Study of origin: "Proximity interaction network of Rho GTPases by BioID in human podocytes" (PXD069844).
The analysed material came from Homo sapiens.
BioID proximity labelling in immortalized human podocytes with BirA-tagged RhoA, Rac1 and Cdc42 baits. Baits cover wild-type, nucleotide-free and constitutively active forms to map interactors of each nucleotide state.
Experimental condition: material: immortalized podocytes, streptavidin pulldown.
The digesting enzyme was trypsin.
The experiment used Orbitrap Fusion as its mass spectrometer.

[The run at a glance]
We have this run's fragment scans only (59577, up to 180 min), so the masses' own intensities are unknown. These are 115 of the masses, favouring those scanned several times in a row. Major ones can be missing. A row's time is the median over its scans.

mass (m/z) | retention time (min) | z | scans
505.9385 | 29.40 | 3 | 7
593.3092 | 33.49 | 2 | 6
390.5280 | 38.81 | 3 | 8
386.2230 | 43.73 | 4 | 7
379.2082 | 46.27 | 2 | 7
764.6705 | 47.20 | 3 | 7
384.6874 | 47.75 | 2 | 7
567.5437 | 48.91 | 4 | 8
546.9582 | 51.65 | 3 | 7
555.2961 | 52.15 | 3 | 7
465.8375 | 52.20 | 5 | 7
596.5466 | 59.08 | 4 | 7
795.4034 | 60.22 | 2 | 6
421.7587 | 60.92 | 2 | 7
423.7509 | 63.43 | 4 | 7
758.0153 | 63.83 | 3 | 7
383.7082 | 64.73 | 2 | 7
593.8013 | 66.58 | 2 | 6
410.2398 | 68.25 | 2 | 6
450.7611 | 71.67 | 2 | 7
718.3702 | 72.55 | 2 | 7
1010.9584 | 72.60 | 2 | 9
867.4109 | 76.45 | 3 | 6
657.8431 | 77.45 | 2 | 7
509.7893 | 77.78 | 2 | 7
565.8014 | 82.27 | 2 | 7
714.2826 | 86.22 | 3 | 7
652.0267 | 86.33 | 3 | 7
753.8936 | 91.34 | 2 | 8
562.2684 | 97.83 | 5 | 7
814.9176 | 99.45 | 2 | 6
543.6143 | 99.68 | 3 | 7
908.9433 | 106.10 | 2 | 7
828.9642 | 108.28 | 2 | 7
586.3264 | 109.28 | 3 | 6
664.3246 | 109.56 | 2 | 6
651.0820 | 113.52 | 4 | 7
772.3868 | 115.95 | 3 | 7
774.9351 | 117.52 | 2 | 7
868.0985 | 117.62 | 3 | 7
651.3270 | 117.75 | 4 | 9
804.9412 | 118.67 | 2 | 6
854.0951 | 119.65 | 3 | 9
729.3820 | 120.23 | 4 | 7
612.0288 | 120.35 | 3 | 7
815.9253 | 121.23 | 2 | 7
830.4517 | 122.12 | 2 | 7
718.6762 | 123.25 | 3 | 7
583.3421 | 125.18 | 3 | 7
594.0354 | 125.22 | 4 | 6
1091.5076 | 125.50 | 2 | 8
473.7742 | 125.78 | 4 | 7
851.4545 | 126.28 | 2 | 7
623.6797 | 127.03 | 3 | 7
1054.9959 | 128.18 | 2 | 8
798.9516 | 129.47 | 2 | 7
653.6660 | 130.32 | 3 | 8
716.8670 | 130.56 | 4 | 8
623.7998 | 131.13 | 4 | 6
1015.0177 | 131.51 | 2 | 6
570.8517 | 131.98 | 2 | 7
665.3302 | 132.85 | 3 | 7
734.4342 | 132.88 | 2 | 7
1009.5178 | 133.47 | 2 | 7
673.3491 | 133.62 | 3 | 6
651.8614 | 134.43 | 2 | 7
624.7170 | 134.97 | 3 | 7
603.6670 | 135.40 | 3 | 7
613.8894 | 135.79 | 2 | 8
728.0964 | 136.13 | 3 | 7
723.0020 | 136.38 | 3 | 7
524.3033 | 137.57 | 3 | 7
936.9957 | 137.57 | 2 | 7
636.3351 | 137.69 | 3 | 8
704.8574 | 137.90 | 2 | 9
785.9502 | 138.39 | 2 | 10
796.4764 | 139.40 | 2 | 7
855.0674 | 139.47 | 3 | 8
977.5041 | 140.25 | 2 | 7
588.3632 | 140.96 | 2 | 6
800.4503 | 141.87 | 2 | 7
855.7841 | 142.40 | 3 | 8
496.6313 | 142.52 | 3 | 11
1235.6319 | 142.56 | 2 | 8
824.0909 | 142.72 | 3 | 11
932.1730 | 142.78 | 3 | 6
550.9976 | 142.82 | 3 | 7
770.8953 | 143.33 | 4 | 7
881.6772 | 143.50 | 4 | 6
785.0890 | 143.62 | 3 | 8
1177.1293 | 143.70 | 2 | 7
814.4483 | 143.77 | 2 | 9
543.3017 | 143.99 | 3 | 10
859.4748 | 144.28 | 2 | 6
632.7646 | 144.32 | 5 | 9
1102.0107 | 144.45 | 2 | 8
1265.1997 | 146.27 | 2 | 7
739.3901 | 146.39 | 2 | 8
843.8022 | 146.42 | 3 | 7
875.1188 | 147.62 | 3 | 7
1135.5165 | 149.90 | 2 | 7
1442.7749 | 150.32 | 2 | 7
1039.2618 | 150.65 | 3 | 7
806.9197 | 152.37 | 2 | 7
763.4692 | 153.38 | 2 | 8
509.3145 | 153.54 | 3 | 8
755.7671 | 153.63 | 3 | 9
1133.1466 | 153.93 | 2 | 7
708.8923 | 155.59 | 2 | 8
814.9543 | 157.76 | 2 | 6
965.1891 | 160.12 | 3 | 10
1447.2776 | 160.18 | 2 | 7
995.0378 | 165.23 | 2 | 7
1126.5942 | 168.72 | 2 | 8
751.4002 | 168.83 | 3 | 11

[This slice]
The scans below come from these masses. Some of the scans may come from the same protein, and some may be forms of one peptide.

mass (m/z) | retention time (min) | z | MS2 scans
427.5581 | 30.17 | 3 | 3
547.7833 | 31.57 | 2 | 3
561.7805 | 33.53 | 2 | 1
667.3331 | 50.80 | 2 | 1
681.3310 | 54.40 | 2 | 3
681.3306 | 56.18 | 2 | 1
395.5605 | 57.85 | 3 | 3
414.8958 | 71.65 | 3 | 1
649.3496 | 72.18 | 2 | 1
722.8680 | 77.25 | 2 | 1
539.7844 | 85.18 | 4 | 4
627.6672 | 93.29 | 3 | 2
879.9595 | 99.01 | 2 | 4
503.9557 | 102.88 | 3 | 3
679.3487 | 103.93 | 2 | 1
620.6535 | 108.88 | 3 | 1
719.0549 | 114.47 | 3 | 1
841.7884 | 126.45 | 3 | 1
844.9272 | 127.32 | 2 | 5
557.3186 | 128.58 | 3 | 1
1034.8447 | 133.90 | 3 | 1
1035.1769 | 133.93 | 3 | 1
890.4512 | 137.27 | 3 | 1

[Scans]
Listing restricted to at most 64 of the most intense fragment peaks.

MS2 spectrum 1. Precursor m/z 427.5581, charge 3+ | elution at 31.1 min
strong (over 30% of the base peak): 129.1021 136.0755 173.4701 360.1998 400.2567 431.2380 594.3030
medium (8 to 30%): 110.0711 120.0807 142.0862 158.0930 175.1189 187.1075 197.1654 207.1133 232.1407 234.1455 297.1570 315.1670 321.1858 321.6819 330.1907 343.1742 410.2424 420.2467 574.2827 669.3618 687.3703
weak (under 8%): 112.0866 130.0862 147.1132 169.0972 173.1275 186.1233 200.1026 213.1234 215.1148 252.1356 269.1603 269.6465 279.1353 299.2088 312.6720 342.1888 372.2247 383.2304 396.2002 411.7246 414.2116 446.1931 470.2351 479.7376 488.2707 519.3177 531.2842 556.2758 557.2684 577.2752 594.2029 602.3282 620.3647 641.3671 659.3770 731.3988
Annotation:
- immonium R-NH3, 112.0866
- immonium Y, 136.0755
- y(1)-NH3, 158.0930
- b(2)-NH3, 169.0972
- y(1), 175.1189
- b(2), 186.1233
- int(AQ), 200.1026
- y(2)-NH3, 215.1148
- y(2), 232.1407
- b(5)-NH3²⁺, 279.1353
- y(3)-H2O, 342.1888
- y(3)-NH3, 343.1742
- y(3), 360.1998
- b(3), 372.2247
- y(4)-NH3, 414.2116
- y(4), 431.2380
- b(5)-H2O, 556.2758
- b(5), 574.2827
- y(5)-NH3, 577.2752
- y(5), 594.3030
- a(6), 659.3770
- b(6)-H2O, 669.3618
- b(6), 687.3703
Candidate: KGK[+58.0055]DSLYAQGR (65%) / K[+58.0055]GKDSLYAQGR (5%)
Same sequence; the site is what is uncertain.
From: Ribosomal protein eL42-like (RPL36AL, Q969Q0), if the peptide is right

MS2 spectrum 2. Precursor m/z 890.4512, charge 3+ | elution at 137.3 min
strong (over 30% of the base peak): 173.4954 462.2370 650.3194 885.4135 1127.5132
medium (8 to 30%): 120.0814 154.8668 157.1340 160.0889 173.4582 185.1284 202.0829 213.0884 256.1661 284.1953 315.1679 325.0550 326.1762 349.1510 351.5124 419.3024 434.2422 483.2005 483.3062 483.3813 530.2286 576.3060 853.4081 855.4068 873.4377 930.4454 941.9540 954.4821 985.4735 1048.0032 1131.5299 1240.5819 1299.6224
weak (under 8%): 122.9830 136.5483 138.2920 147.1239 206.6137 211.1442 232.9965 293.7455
Annotation:
- b(3), 256.1661
- y(12)²⁺, 650.3194
- y(6), 873.4377
- y(7), 930.4454
- y(18)-H2O²⁺, 941.9540
- y(10), 1131.5299
- y(12), 1299.6224
Candidate: AALASQLLDQSALSPAGGSGPQTWWR via the M+1 peak (25%) / AALASQ[+0.9840]LLDQSALSPAGGSGPQTWWR (15%) / AALASQLLDQ[+0.9840]SALSPAGGSGPQTWWR (15%)
Either deamidation, or the instrument picked a heavier isotope.
From: A disintegrin and metalloproteinase with thrombospondin motifs 5 (ADAMTS5, Q9UNA0), if the peptide is right

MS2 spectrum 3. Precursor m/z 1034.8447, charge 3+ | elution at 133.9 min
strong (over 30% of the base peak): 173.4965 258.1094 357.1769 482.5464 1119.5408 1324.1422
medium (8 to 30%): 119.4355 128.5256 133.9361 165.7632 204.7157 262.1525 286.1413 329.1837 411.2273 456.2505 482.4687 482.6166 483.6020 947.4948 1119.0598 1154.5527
Annotation:
- b(3), 258.1094
- y(2), 262.1525
- int(DAV), 286.1413
- a(4), 329.1837
- b(4), 357.1769
- int(PELA), 411.2273
- b(5), 456.2505
- y(22)²⁺, 1119.0598
- y(23)²⁺, 1154.5527
- y(26)²⁺, 1324.1422
Candidate: ADAVVPELAPSEIAALAHSPEDAESALADSR (60%)
From: Alpha-protein kinase 2 (ALPK2, Q86TB3), if the peptide is right

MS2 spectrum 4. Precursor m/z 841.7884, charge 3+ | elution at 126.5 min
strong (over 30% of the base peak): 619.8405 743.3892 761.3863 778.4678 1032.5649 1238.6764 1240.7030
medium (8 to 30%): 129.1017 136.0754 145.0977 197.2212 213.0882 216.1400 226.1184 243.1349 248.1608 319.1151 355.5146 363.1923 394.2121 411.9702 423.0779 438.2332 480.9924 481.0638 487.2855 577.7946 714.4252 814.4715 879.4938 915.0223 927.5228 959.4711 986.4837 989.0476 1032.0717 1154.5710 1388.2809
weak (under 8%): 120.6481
Annotation:
- y(1)-H2O, 129.1017
- y(4), 487.2855
- y(11)²⁺, 619.8405
- y(6), 714.4252
- b(8), 761.3863
- y(8), 927.5228
- b(10), 986.4837
- b(12)-H2O, 1154.5710
- y(11), 1238.6764
Candidate: TPSFGISAPQVSIPDVNVNLK[+58.0055]GPK (35%)
From: Neuroblast differentiation-associated protein AHNAK (AHNAK, Q09666), if the peptide is right

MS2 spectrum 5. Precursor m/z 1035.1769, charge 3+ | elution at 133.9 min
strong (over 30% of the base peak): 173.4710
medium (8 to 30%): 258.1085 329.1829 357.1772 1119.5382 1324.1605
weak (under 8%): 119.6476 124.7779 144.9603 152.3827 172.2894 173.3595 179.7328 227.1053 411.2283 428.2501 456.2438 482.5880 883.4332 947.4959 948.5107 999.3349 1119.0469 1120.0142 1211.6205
Annotation:
- b(3), 258.1085
- a(4), 329.1829
- b(4), 357.1772
- a(5), 428.2501
- b(5), 456.2438
- y(22)²⁺, 1119.0469
- y(26)²⁺, 1324.1605
Candidate: ADAVVPELAPSEIAALAHSPEDAESALADSR via the M+1 peak (60%)
From: Alpha-protein kinase 2 (ALPK2, Q86TB3), if the peptide is right

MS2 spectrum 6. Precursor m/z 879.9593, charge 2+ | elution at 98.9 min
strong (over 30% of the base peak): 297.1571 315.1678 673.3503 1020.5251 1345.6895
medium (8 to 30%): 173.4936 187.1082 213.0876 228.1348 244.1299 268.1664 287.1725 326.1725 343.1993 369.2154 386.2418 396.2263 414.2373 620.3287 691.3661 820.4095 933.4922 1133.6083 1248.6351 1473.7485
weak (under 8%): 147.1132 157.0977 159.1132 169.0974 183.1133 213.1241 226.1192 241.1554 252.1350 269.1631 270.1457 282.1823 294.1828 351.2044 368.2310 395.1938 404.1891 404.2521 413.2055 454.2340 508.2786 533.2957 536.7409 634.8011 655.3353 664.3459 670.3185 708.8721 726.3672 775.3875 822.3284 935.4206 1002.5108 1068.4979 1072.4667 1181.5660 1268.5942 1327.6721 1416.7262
Annotation:
- y(1), 147.1132
- int(VG), 157.0977
- a(2), 159.1132
- b(2)-H2O, 169.0974
- b(2), 187.1082
- int(PD), 213.0876
- int(GAP), 226.1192
- int(VGA), 228.1348
- int(SVG), 244.1299
- b(3)-H2O, 268.1664
- int(SVGA), 315.1678
- int(PDL), 326.1725
- b(4), 343.1993
- y(4)-H2O, 386.2418
- b(5)-H2O, 396.2263
- y(4), 404.2521
- int(PDLS), 413.2055
- b(5), 414.2373
- y(5), 533.2957
- y(6), 620.3287
- int(PDLSLE), 655.3353
- y(13)-H2O²⁺, 664.3459
- y(13)²⁺, 673.3503
- y(7), 691.3661
- y(14)²⁺, 708.8721
- y(8), 820.4095
- y(9), 933.4922
- y(10)-H2O, 1002.5108
- y(10), 1020.5251
- y(11), 1133.6083
- y(12), 1248.6351
- y(13)-H2O, 1327.6721
- y(13), 1345.6895
- y(14), 1416.7262
- y(15), 1473.7485
Candidate: VSVGAPDLSLEASEGSIK (99%)
From: Neuroblast differentiation-associated protein AHNAK (AHNAK, Q09666)

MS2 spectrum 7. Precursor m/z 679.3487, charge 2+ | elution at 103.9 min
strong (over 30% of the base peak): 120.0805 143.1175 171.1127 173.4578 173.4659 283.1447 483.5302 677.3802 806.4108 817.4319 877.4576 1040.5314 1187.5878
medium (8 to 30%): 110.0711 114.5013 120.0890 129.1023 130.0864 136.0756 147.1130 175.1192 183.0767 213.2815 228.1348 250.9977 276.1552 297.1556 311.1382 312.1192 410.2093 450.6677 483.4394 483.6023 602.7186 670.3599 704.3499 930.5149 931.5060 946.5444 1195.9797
Annotation:
- immonium F, 120.0805
- immonium Y, 136.0756
- a(2), 143.1175
- b(2), 171.1127
- y(1), 175.1192
- int(VFY), 410.2093
- y(5), 677.3802
- y(6), 806.4108
- y(7), 877.4576
- y(8), 1040.5314
- y(9), 1187.5878
Candidate: AVFYAEFQNIR (99%)
From: Transmembrane protein 87A (TMEM87A, Q8NBN3)

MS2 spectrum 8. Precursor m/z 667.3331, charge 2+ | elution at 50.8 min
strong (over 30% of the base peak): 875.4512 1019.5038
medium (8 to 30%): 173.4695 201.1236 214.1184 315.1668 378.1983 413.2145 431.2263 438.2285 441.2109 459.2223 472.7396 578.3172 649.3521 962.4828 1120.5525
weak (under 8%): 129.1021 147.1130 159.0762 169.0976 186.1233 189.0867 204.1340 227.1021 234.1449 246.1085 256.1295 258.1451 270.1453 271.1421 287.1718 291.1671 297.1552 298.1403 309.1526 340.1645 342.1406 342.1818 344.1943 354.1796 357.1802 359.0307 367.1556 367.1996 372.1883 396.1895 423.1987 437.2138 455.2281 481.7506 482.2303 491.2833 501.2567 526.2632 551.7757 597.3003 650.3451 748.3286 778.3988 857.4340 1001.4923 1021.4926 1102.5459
Annotation:
- y(1)-H2O, 129.1021
- y(1), 147.1130
- int(TG), 159.0762
- a(3), 186.1233
- int(VT), 201.1236
- b(3), 214.1184
- int(PE), 227.1021
- y(2), 234.1449
- int(TGS), 246.1085
- int(GVT), 258.1451
- a(4), 287.1718
- y(3), 291.1671
- b(4)-H2O, 297.1552
- int(PEA), 298.1403
- b(4), 315.1668
- a(5), 344.1943
- b(5)-H2O, 354.1796
- b(5), 372.1883
- y(4), 378.1983
- a(6), 431.2263
- y(9)²⁺, 438.2285
- b(6)-H2O, 441.2109
- b(6), 459.2223
- y(10)-H2O²⁺, 472.7396
- y(10)²⁺, 481.7506
- y(5), 491.2833
- y(12)-H2O²⁺, 551.7757
- y(6), 578.3172
- y(7), 649.3521
- y(8), 778.3988
- y(9)-H2O, 857.4340
- y(9), 875.4512
- y(10), 962.4828
- y(11)-H2O, 1001.4923
- y(11), 1019.5038
- y(12)-H2O, 1102.5459
- y(12), 1120.5525
Candidate: GGVTGSPEASISGSK (99%)
From: Neuroblast differentiation-associated protein AHNAK (AHNAK, Q09666)

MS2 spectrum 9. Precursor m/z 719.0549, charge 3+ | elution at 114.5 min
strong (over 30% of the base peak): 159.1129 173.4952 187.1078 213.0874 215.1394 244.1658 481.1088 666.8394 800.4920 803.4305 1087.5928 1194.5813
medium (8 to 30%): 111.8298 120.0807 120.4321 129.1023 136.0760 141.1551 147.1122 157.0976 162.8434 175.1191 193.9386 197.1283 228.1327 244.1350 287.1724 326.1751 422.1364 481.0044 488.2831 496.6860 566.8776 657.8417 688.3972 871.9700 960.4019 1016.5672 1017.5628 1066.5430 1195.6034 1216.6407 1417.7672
Annotation:
- y(1)-H2O, 129.1023
- y(1), 147.1122
- a(2), 159.1129
- b(2), 187.1078
- int(VGA), 228.1327
- y(2), 244.1658
- y(7), 800.4920
- y(9), 1016.5672
- y(9) isotope, 1017.5628
- y(10), 1087.5928
- y(11), 1216.6407
Candidate: VSVGAPDLSLEASEGSIK[+58.0055]LPK (35%)
From: Neuroblast differentiation-associated protein AHNAK (AHNAK, Q09666), if the peptide is right

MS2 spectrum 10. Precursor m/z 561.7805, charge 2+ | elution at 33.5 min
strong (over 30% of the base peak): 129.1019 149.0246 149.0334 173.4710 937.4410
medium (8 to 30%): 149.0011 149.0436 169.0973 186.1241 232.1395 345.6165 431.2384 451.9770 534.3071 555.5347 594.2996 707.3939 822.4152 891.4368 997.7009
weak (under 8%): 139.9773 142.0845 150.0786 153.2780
Annotation:
- b(2)-NH3, 169.0973
- b(2), 186.1241
- y(2), 232.1395
- y(4), 431.2384
- y(5), 594.2996
- y(6), 707.3939
- y(7), 822.4152
- b(8), 891.4368
- y(8), 937.4410
Candidate: GKDS[+27.9949]LYAQGR (90%)
From: Ribosomal protein eL42-like (RPL36AL, Q969Q0)

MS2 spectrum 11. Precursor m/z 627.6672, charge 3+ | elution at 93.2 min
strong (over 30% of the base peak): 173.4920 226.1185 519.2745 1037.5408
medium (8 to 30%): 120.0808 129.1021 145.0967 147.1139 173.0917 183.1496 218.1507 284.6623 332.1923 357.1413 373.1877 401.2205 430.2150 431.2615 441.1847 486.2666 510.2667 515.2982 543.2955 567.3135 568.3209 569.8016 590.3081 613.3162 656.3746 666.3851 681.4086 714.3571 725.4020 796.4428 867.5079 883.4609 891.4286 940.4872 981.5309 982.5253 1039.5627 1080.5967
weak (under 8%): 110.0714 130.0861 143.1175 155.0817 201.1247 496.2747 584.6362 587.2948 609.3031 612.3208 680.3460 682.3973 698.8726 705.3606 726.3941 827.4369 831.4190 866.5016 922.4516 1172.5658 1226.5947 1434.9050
Annotation:
- immonium H, 110.0714
- immonium F, 120.0808
- y(1)-H2O, 129.1021
- y(1)-NH3, 130.0861
- y(1), 147.1139
- int(PG), 155.0817
- a(2), 183.1496
- y(2)-NH3, 201.1247
- y(2), 218.1507
- int(PQ), 226.1185
- y(5)²⁺, 284.6623
- y(3), 332.1923
- int(PGSD), 357.1413
- int(PQF), 373.1877
- y(4), 431.2615
- b(4), 486.2666
- y(10)-H2O²⁺, 510.2667
- a(5), 515.2982
- y(10)²⁺, 519.2745
- b(5), 543.2955
- y(5), 568.3209
- y(11)²⁺, 569.8016
- y(12)²⁺, 613.3162
- b(6), 656.3746
- y(6), 681.4086
- b(7)-H2O, 725.4020
- b(7)-NH3, 726.3941
- y(7), 796.4428
- b(8)-NH3, 827.4369
- y(8), 883.4609
- y(9), 940.4872
- y(10), 1037.5408
Candidate: LPQFGISTPGSDLHVNAK (99%)
From: Neuroblast differentiation-associated protein AHNAK (AHNAK, Q09666)
Likely interfering peptide: TAVDSLVAYSVK, 2+, precursor 626.84. Ions: b(2) 173.0917, y(4) 496.2747, y(5) 567.3135, y(6) 666.3851, y(8) 866.5016, y(9) 981.5309, y(10) 1080.5967

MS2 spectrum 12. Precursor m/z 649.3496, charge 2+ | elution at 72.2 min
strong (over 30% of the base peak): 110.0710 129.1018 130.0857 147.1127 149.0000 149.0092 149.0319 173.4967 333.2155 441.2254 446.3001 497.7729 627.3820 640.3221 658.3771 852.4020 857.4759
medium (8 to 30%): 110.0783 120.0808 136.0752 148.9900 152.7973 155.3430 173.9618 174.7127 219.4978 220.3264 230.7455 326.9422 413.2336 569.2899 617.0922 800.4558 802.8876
Annotation:
- immonium H, 110.0710
- immonium F, 120.0808
- a(2), 129.1018
- y(1)-NH3, 130.0857
- y(1), 147.1127
- y(3), 333.2155
- a(4), 413.2336
- b(4), 441.2254
- y(4), 446.3001
- y(10)²⁺, 497.7729
- b(6), 569.2899
- b(7), 640.3221
- y(6), 658.3771
- y(8), 800.4558
- b(9), 852.4020
- y(9), 857.4759
Candidate: VGFHGAAPDISVK (99%)
From: Neuroblast differentiation-associated protein AHNAK (AHNAK, Q09666)

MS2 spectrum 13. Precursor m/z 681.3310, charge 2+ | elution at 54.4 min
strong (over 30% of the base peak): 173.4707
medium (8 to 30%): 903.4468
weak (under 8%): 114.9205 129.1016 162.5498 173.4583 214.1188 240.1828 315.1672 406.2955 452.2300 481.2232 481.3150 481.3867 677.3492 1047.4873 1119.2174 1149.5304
Annotation:
- y(1)-H2O, 129.1016
- b(3), 214.1188
- b(4), 315.1672
- y(9)²⁺, 452.2300
- y(7), 677.3492
- y(9), 903.4468
- y(11), 1047.4873
Candidate: GGVTGSPEASISGS[+27.9949]K (15%) / GGVTGSPEAS[+27.9949]ISGSK (10%) / GGVTGSPEASIS[+27.9949]GSK (10%)
Same sequence; the site is what is uncertain.
From: Neuroblast differentiation-associated protein AHNAK (AHNAK, Q09666), if the peptide is right

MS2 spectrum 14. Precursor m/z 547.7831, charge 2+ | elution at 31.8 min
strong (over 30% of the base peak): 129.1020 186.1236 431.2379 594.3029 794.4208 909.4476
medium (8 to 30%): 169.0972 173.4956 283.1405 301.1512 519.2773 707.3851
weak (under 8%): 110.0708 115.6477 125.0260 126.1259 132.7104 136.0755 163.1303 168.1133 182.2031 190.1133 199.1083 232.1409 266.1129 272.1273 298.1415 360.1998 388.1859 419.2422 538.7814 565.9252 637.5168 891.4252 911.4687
Relative to scan 10, this peptide measures about 27.99 Da lighter. Shared peaks include that scan's b(2), y(2), y(4), y(5) and y(6). Shifted by that mass: scan 10's y(7) to 794.4208, y(8) to 909.4476.
Annotation:
- immonium Y, 136.0755
- b(2)-H2O, 168.1133
- b(2)-NH3, 169.0972
- b(2), 186.1236
- y(2), 232.1409
- b(3)-H2O, 283.1405
- b(3), 301.1512
- y(3), 360.1998
- b(4), 388.1859
- y(4), 431.2379
- y(9)²⁺, 519.2773
- parent-H2O²⁺, 538.7814
- y(5), 594.3029
- y(6), 707.3851
- y(7), 794.4208
- y(8)-H2O, 891.4252
- y(8), 909.4476
Candidate: GKDSLYAQGR (99%)
From: Ribosomal protein eL42-like (RPL36AL, Q969Q0)

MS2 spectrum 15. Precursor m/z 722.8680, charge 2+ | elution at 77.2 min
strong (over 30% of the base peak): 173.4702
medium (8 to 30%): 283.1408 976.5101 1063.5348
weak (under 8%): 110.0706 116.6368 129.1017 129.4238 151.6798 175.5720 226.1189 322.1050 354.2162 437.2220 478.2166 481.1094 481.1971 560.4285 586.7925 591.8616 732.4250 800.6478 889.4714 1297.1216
Annotation:
- y(1)-H2O, 129.1017
- b(3), 283.1408
- y(4), 478.2166
- y(8), 889.4714
- y(9), 976.5101
- y(10), 1063.5348
Candidate: GPQVSSALNLDTS[+27.9949]K (30%) / GPQVSSALNLDT[+27.9949]SK (10%)
Same sequence; the site is what is uncertain.
From: Neuroblast differentiation-associated protein AHNAK (AHNAK, Q09666), if the peptide is right

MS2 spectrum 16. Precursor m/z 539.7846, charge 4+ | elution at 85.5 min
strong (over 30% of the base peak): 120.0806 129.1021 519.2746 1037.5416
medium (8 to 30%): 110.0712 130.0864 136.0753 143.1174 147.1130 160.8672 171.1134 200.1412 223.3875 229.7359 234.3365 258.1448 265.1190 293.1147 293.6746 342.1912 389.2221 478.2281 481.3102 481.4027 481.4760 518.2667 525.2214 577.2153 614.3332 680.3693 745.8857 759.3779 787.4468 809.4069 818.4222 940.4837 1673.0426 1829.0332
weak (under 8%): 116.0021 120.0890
Relative to scan 11, this peptide measures about 275.13 Da heavier. Recurring here: that scan's y(1), y(9), y(10) and y(10)²⁺. Moved by the same mass: scan 11's b(5) to 818.4222 (b(7) here).
Annotation:
- immonium H, 110.0712
- immonium F, 120.0806
- y(1)-H2O, 129.1021
- y(1)-NH3, 130.0864
- int(GI-CO), 143.1174
- y(1), 147.1130
- int(GI), 171.1134
- y(2)-H2O, 200.1412
- int(GIS), 258.1448
- b(3), 389.2221
- y(10)²⁺, 519.2746
- b(5), 614.3332
- b(7), 818.4222
- y(9), 940.4837
- y(10), 1037.5416
Candidate: M[+15.9949]KLPQFGISTPGSDLHVNAK (90%)
From: Neuroblast differentiation-associated protein AHNAK (AHNAK, Q09666)

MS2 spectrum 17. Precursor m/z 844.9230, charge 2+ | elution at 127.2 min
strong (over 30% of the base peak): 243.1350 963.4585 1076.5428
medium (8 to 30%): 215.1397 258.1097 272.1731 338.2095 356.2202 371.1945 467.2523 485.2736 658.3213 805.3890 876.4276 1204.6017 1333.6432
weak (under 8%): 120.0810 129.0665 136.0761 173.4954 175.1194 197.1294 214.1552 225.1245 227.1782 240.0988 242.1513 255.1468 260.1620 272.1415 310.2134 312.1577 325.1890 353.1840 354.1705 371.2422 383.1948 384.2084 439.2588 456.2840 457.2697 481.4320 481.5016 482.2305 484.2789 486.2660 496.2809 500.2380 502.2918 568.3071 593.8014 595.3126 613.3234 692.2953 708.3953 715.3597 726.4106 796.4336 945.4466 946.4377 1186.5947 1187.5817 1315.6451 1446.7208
Annotation:
- immonium F, 120.0810
- immonium Y, 136.0761
- y(1), 175.1194
- a(2), 215.1397
- b(2)-H2O, 225.1245
- b(2), 243.1350
- y(2)-NH3, 255.1468
- y(2), 272.1731
- b(3)-H2O, 338.2095
- b(3), 356.2202
- y(5), 613.3234
- y(10)-H2O²⁺, 658.3213
- y(10), 1333.6432
- y(11), 1446.7208
Candidate: ELIYNQK[+58.0055]EGHFPR (35%)
From: Tyrosine-protein phosphatase non-receptor type substrate 1 (SIRPA, P78324) (or a close relative), if the peptide is right

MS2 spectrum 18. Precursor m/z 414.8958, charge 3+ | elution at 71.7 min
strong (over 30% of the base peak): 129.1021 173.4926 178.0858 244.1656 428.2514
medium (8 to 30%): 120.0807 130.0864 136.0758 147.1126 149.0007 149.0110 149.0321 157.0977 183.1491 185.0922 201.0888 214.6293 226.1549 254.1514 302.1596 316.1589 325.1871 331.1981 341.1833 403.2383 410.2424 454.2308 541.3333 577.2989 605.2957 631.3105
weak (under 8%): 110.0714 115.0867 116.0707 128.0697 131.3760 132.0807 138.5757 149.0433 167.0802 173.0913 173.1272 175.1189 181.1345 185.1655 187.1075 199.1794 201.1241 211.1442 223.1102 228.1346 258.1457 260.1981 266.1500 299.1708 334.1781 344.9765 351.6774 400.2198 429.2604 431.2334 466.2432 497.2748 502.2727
Annotation:
- immonium F, 120.0807
- y(1)-H2O, 129.1021
- y(1)-NH3, 130.0864
- y(1), 147.1126
- y(3)-H2O²⁺, 157.0977
- y(4)²⁺, 214.6293
- y(2)-H2O, 226.1549
- y(2), 244.1656
- y(3), 331.1981
- b(2), 334.1781
- b(6)²⁺, 351.6774
- y(4)-H2O, 410.2424
- y(4), 428.2514
- y(5), 541.3333
- a(5), 577.2989
- b(5), 605.2957
Candidate: FK[+58.0055]AEAPLPSPK (70%)
From: Neuroblast differentiation-associated protein AHNAK (AHNAK, Q09666), if the peptide is right

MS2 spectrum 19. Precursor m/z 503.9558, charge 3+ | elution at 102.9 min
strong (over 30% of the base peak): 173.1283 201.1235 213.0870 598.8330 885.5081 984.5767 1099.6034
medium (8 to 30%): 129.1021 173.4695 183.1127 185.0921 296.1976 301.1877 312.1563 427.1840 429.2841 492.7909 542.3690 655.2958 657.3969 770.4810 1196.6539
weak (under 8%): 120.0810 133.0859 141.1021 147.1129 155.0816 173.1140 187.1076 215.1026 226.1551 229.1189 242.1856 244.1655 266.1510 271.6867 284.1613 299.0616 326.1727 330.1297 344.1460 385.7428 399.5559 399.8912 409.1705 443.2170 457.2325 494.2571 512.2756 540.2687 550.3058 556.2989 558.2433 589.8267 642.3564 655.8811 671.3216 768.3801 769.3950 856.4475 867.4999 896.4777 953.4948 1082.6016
Annotation:
- y(1)-H2O, 129.1021
- y(1), 147.1129
- int(GP), 155.0816
- a(2), 173.1283
- b(2)-H2O, 183.1127
- int(PD-CO), 185.0921
- int(DV-CO), 187.1076
- b(2), 201.1235
- int(PD), 213.0870
- int(DV), 215.1026
- y(2)-H2O, 226.1551
- int(DL), 229.1189
- int(LK), 242.1856
- y(2), 244.1655
- y(5)²⁺, 271.6867
- y(3)-NH3, 284.1613
- b(3)-H2O, 296.1976
- y(3), 301.1877
- int(PDV), 312.1563
- int(IPD), 326.1727
- int(DVD), 330.1297
- int(DLD), 344.1460
- y(7)²⁺, 385.7428
- y(11)³⁺, 399.5559
- y(11)³⁺ isotope, 399.8912
- int(PDVD), 427.1840
- y(4), 429.2841
- int(DVDL), 443.2170
- int(DLDL), 457.2325
- y(9)²⁺, 492.7909
- int(PDVDL), 540.2687
- y(5), 542.3690
- y(10)²⁺, 550.3058
- y(11)-H2O²⁺, 589.8267
- y(11)²⁺, 598.8330
- int(PDVDLD), 655.2958
- y(6), 657.3969
- y(7), 770.4810
- y(8)-H2O, 867.4999
- y(8), 885.5081
- y(9), 984.5767
- y(10), 1099.6034
- y(11), 1196.6539
Candidate: ISIPDVDLDLKGPK (99%)
From: Neuroblast differentiation-associated protein AHNAK (AHNAK, Q09666)

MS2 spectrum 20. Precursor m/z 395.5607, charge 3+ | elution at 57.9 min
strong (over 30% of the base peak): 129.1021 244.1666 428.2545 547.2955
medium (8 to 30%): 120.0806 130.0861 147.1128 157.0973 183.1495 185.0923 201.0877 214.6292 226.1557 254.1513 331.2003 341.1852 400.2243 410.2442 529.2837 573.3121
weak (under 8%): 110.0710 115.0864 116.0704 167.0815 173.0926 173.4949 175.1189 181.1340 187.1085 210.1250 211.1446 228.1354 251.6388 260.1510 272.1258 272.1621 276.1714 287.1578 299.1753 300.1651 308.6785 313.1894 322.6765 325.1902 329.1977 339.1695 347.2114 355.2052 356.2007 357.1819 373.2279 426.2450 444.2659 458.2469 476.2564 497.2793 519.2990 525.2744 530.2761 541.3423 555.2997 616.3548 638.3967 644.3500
Annotation:
- immonium F, 120.0806
- y(1)-H2O, 129.1021
- y(1)-NH3, 130.0861
- y(1), 147.1128
- y(3)-H2O²⁺, 157.0973
- int(PS-H2O), 167.0815
- int(AE-CO), 173.0926
- int(PL-CO), 183.1495
- int(PS), 185.0923
- int(AE), 201.0877
- int(PL), 211.1446
- y(4)²⁺, 214.6292
- y(2)-H2O, 226.1557
- y(2), 244.1666
- int(AEA), 272.1258
- b(2), 276.1714
- y(3)-H2O, 313.1894
- b(6)²⁺, 322.6765
- b(3)-H2O, 329.1977
- y(3), 331.2003
- b(3), 347.2114
- int(KAEA), 400.2243
- y(4)-H2O, 410.2442
- y(4), 428.2545
- b(4)-H2O, 458.2469
- b(4), 476.2564
- y(10)²⁺, 519.2990
- b(5)-H2O, 529.2837
- b(5)-NH3, 530.2761
- y(5), 541.3423
- b(5), 547.2955
- a(6), 616.3548
- y(6), 638.3967
- b(6), 644.3500
Candidate: FKAEAPLPSPK (99%)
From: Neuroblast differentiation-associated protein AHNAK (AHNAK, Q09666)

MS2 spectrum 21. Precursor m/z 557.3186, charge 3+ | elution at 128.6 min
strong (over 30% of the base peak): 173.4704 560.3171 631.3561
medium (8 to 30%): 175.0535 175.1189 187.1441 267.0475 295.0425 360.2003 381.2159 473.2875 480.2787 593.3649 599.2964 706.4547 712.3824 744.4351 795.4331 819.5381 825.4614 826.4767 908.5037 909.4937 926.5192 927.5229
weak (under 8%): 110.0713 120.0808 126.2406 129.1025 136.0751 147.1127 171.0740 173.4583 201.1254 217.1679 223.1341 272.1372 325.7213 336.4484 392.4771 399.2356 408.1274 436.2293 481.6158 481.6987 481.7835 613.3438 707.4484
Annotation:
- immonium H, 110.0713
- immonium Y, 136.0751
- y(1), 175.1189
- int(SI), 201.1254
- y(2)-NH3, 272.1372
- y(3), 360.2003
- b(4), 436.2293
- y(4), 473.2875
- y(5), 560.3171
- b(5), 599.2964
- y(6)-H2O, 613.3438
- y(6), 631.3561
- b(6), 712.3824
- y(7), 744.4351
- b(7), 825.4614
- b(8)-H2O, 908.5037
- b(8)-NH3, 909.4937
- b(8), 926.5192
- b(8) isotope, 927.5229
Candidate: GLQHYLLTLASIANR (99%)
From: A disintegrin and metalloproteinase with thrombospondin motifs 5 (ADAMTS5, Q9UNA0)

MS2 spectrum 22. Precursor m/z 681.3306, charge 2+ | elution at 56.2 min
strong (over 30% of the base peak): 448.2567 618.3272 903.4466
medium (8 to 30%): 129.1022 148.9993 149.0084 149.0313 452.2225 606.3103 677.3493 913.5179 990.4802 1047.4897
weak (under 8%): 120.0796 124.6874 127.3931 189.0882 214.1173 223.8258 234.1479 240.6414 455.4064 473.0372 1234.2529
Annotation:
- y(1)-H2O, 129.1022
- b(3), 214.1173
- y(2), 234.1479
- y(9)²⁺, 452.2225
- y(6), 606.3103
- y(7), 677.3493
- y(9), 903.4466
- y(10), 990.4802
- y(11), 1047.4897
Candidate: GGVTGSPEAS[+27.9949]ISGSK (35%) / GGVTGSPEASIS[+27.9949]GSK (35%) / GGVTGSPEASISGS[+27.9949]K (15%)
Same sequence; the site is what is uncertain.
From: Neuroblast differentiation-associated protein AHNAK (AHNAK, Q09666)

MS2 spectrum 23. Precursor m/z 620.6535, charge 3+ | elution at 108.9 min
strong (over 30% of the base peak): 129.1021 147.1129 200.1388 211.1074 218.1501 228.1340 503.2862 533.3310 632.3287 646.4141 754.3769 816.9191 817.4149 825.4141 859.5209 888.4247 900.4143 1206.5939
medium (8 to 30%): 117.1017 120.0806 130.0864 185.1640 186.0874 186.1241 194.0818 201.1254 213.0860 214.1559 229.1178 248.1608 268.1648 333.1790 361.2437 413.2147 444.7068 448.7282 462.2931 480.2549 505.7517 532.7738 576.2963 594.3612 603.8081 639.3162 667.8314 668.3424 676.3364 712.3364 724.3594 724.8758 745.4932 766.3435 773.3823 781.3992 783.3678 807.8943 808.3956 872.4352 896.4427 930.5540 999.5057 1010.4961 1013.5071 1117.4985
Annotation:
- y(1)-H2O, 129.1021
- y(1)-NH3, 130.0864
- y(1), 147.1129
- a(2), 200.1388
- y(2)-NH3, 201.1254
- b(2)-NH3, 211.1074
- y(2), 218.1501
- b(2), 228.1340
- y(3), 333.1790
- b(4), 413.2147
- y(5), 503.2862
- y(11)²⁺, 603.8081
- y(6), 632.3287
- y(12)²⁺, 639.3162
- y(13)²⁺, 667.8314
- y(14)²⁺, 724.3594
- y(15)²⁺, 781.3992
- y(16)-H2O²⁺, 807.8943
- y(16)-NH3²⁺, 808.3956
- y(16)²⁺, 816.9191
- y(16)²⁺ isotope, 817.4149
- y(17)-NH3²⁺, 872.4352
- b(9), 888.4247
- y(11), 1206.5939
Candidate: VQANLGAPDINIEGLDAK and a sodium ion in place of a proton (+21.982 Da), position not fixed by the fragments (90%)
From: Neuroblast differentiation-associated protein AHNAK (AHNAK, Q09666)

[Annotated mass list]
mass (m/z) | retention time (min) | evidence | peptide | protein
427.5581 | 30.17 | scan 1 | KGK[+58.0055]DSLYAQGR (uncertain) | RPL36AL, if the peptide is right
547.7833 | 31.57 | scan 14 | GKDSLYAQGR | RPL36AL
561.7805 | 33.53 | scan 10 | GKDS[+27.9949]LYAQGR | RPL36AL
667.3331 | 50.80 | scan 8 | GGVTGSPEASISGSK | AHNAK
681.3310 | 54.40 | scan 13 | GGVTGSPEASISGS[+27.9949]K (only a guess) | AHNAK, if the peptide is right
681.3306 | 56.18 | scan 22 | GGVTGSPEAS[+27.9949]ISGSK (site uncertain) | AHNAK
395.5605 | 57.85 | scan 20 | FKAEAPLPSPK | AHNAK
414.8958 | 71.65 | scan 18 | FK[+58.0055]AEAPLPSPK (uncertain) | AHNAK, if the peptide is right
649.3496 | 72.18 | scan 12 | VGFHGAAPDISVK | AHNAK
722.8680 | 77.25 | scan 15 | GPQVSSALNLDTS[+27.9949]K (only a guess) | AHNAK, if the peptide is right
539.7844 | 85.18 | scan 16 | M[+15.9949]KLPQFGISTPGSDLHVNAK | AHNAK
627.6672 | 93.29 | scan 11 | LPQFGISTPGSDLHVNAK | AHNAK
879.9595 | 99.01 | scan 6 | VSVGAPDLSLEASEGSIK | AHNAK
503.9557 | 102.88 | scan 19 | ISIPDVDLDLKGPK | AHNAK
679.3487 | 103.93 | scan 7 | AVFYAEFQNIR | TMEM87A
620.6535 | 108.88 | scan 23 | VQANLGAPDINIEGLDAK and a sodium ion in place of a proton (+21.982 Da), position not fixed by the fragments | AHNAK
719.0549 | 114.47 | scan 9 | VSVGAPDLSLEASEGSIK[+58.0055]LPK (only a guess) | AHNAK, if the peptide is right
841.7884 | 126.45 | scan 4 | TPSFGISAPQVSIPDVNVNLK[+58.0055]GPK (only a guess) | AHNAK, if the peptide is right
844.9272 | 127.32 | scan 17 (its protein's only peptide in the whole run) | ELIYNQK[+58.0055]EGHFPR (only a guess) | SIRPA (or a close relative), if the peptide is right (rests on one peptide)
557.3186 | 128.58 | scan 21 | GLQHYLLTLASIANR | ADAMTS5
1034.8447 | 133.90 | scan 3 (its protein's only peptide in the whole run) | ADAVVPELAPSEIAALAHSPEDAESALADSR (uncertain) | ALPK2, if the peptide is right (rests on one peptide)
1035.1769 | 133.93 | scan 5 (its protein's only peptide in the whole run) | ADAVVPELAPSEIAALAHSPEDAESALADSR via the M+1 peak (uncertain) | ALPK2, if the peptide is right (rests on one peptide)
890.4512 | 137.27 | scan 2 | AALASQLLDQSALSPAGGSGPQTWWR via the M+1 peak (only a guess) | ADAMTS5, if the peptide is right

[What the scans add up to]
- Scans 6, 8, 11, 12, 16, 19, 20, 22 and 23: 8 peptides of Neuroblast differentiation-associated protein AHNAK (AHNAK, Q09666). These scans cover residues 4849-4862, 5102-5112, 5164-5181, 5385-5402, 5406-5425, 5532-5544 and 5726-5740 of its 5890 residues. Scans 4, 9, 13, 15 and 18 may belong here too.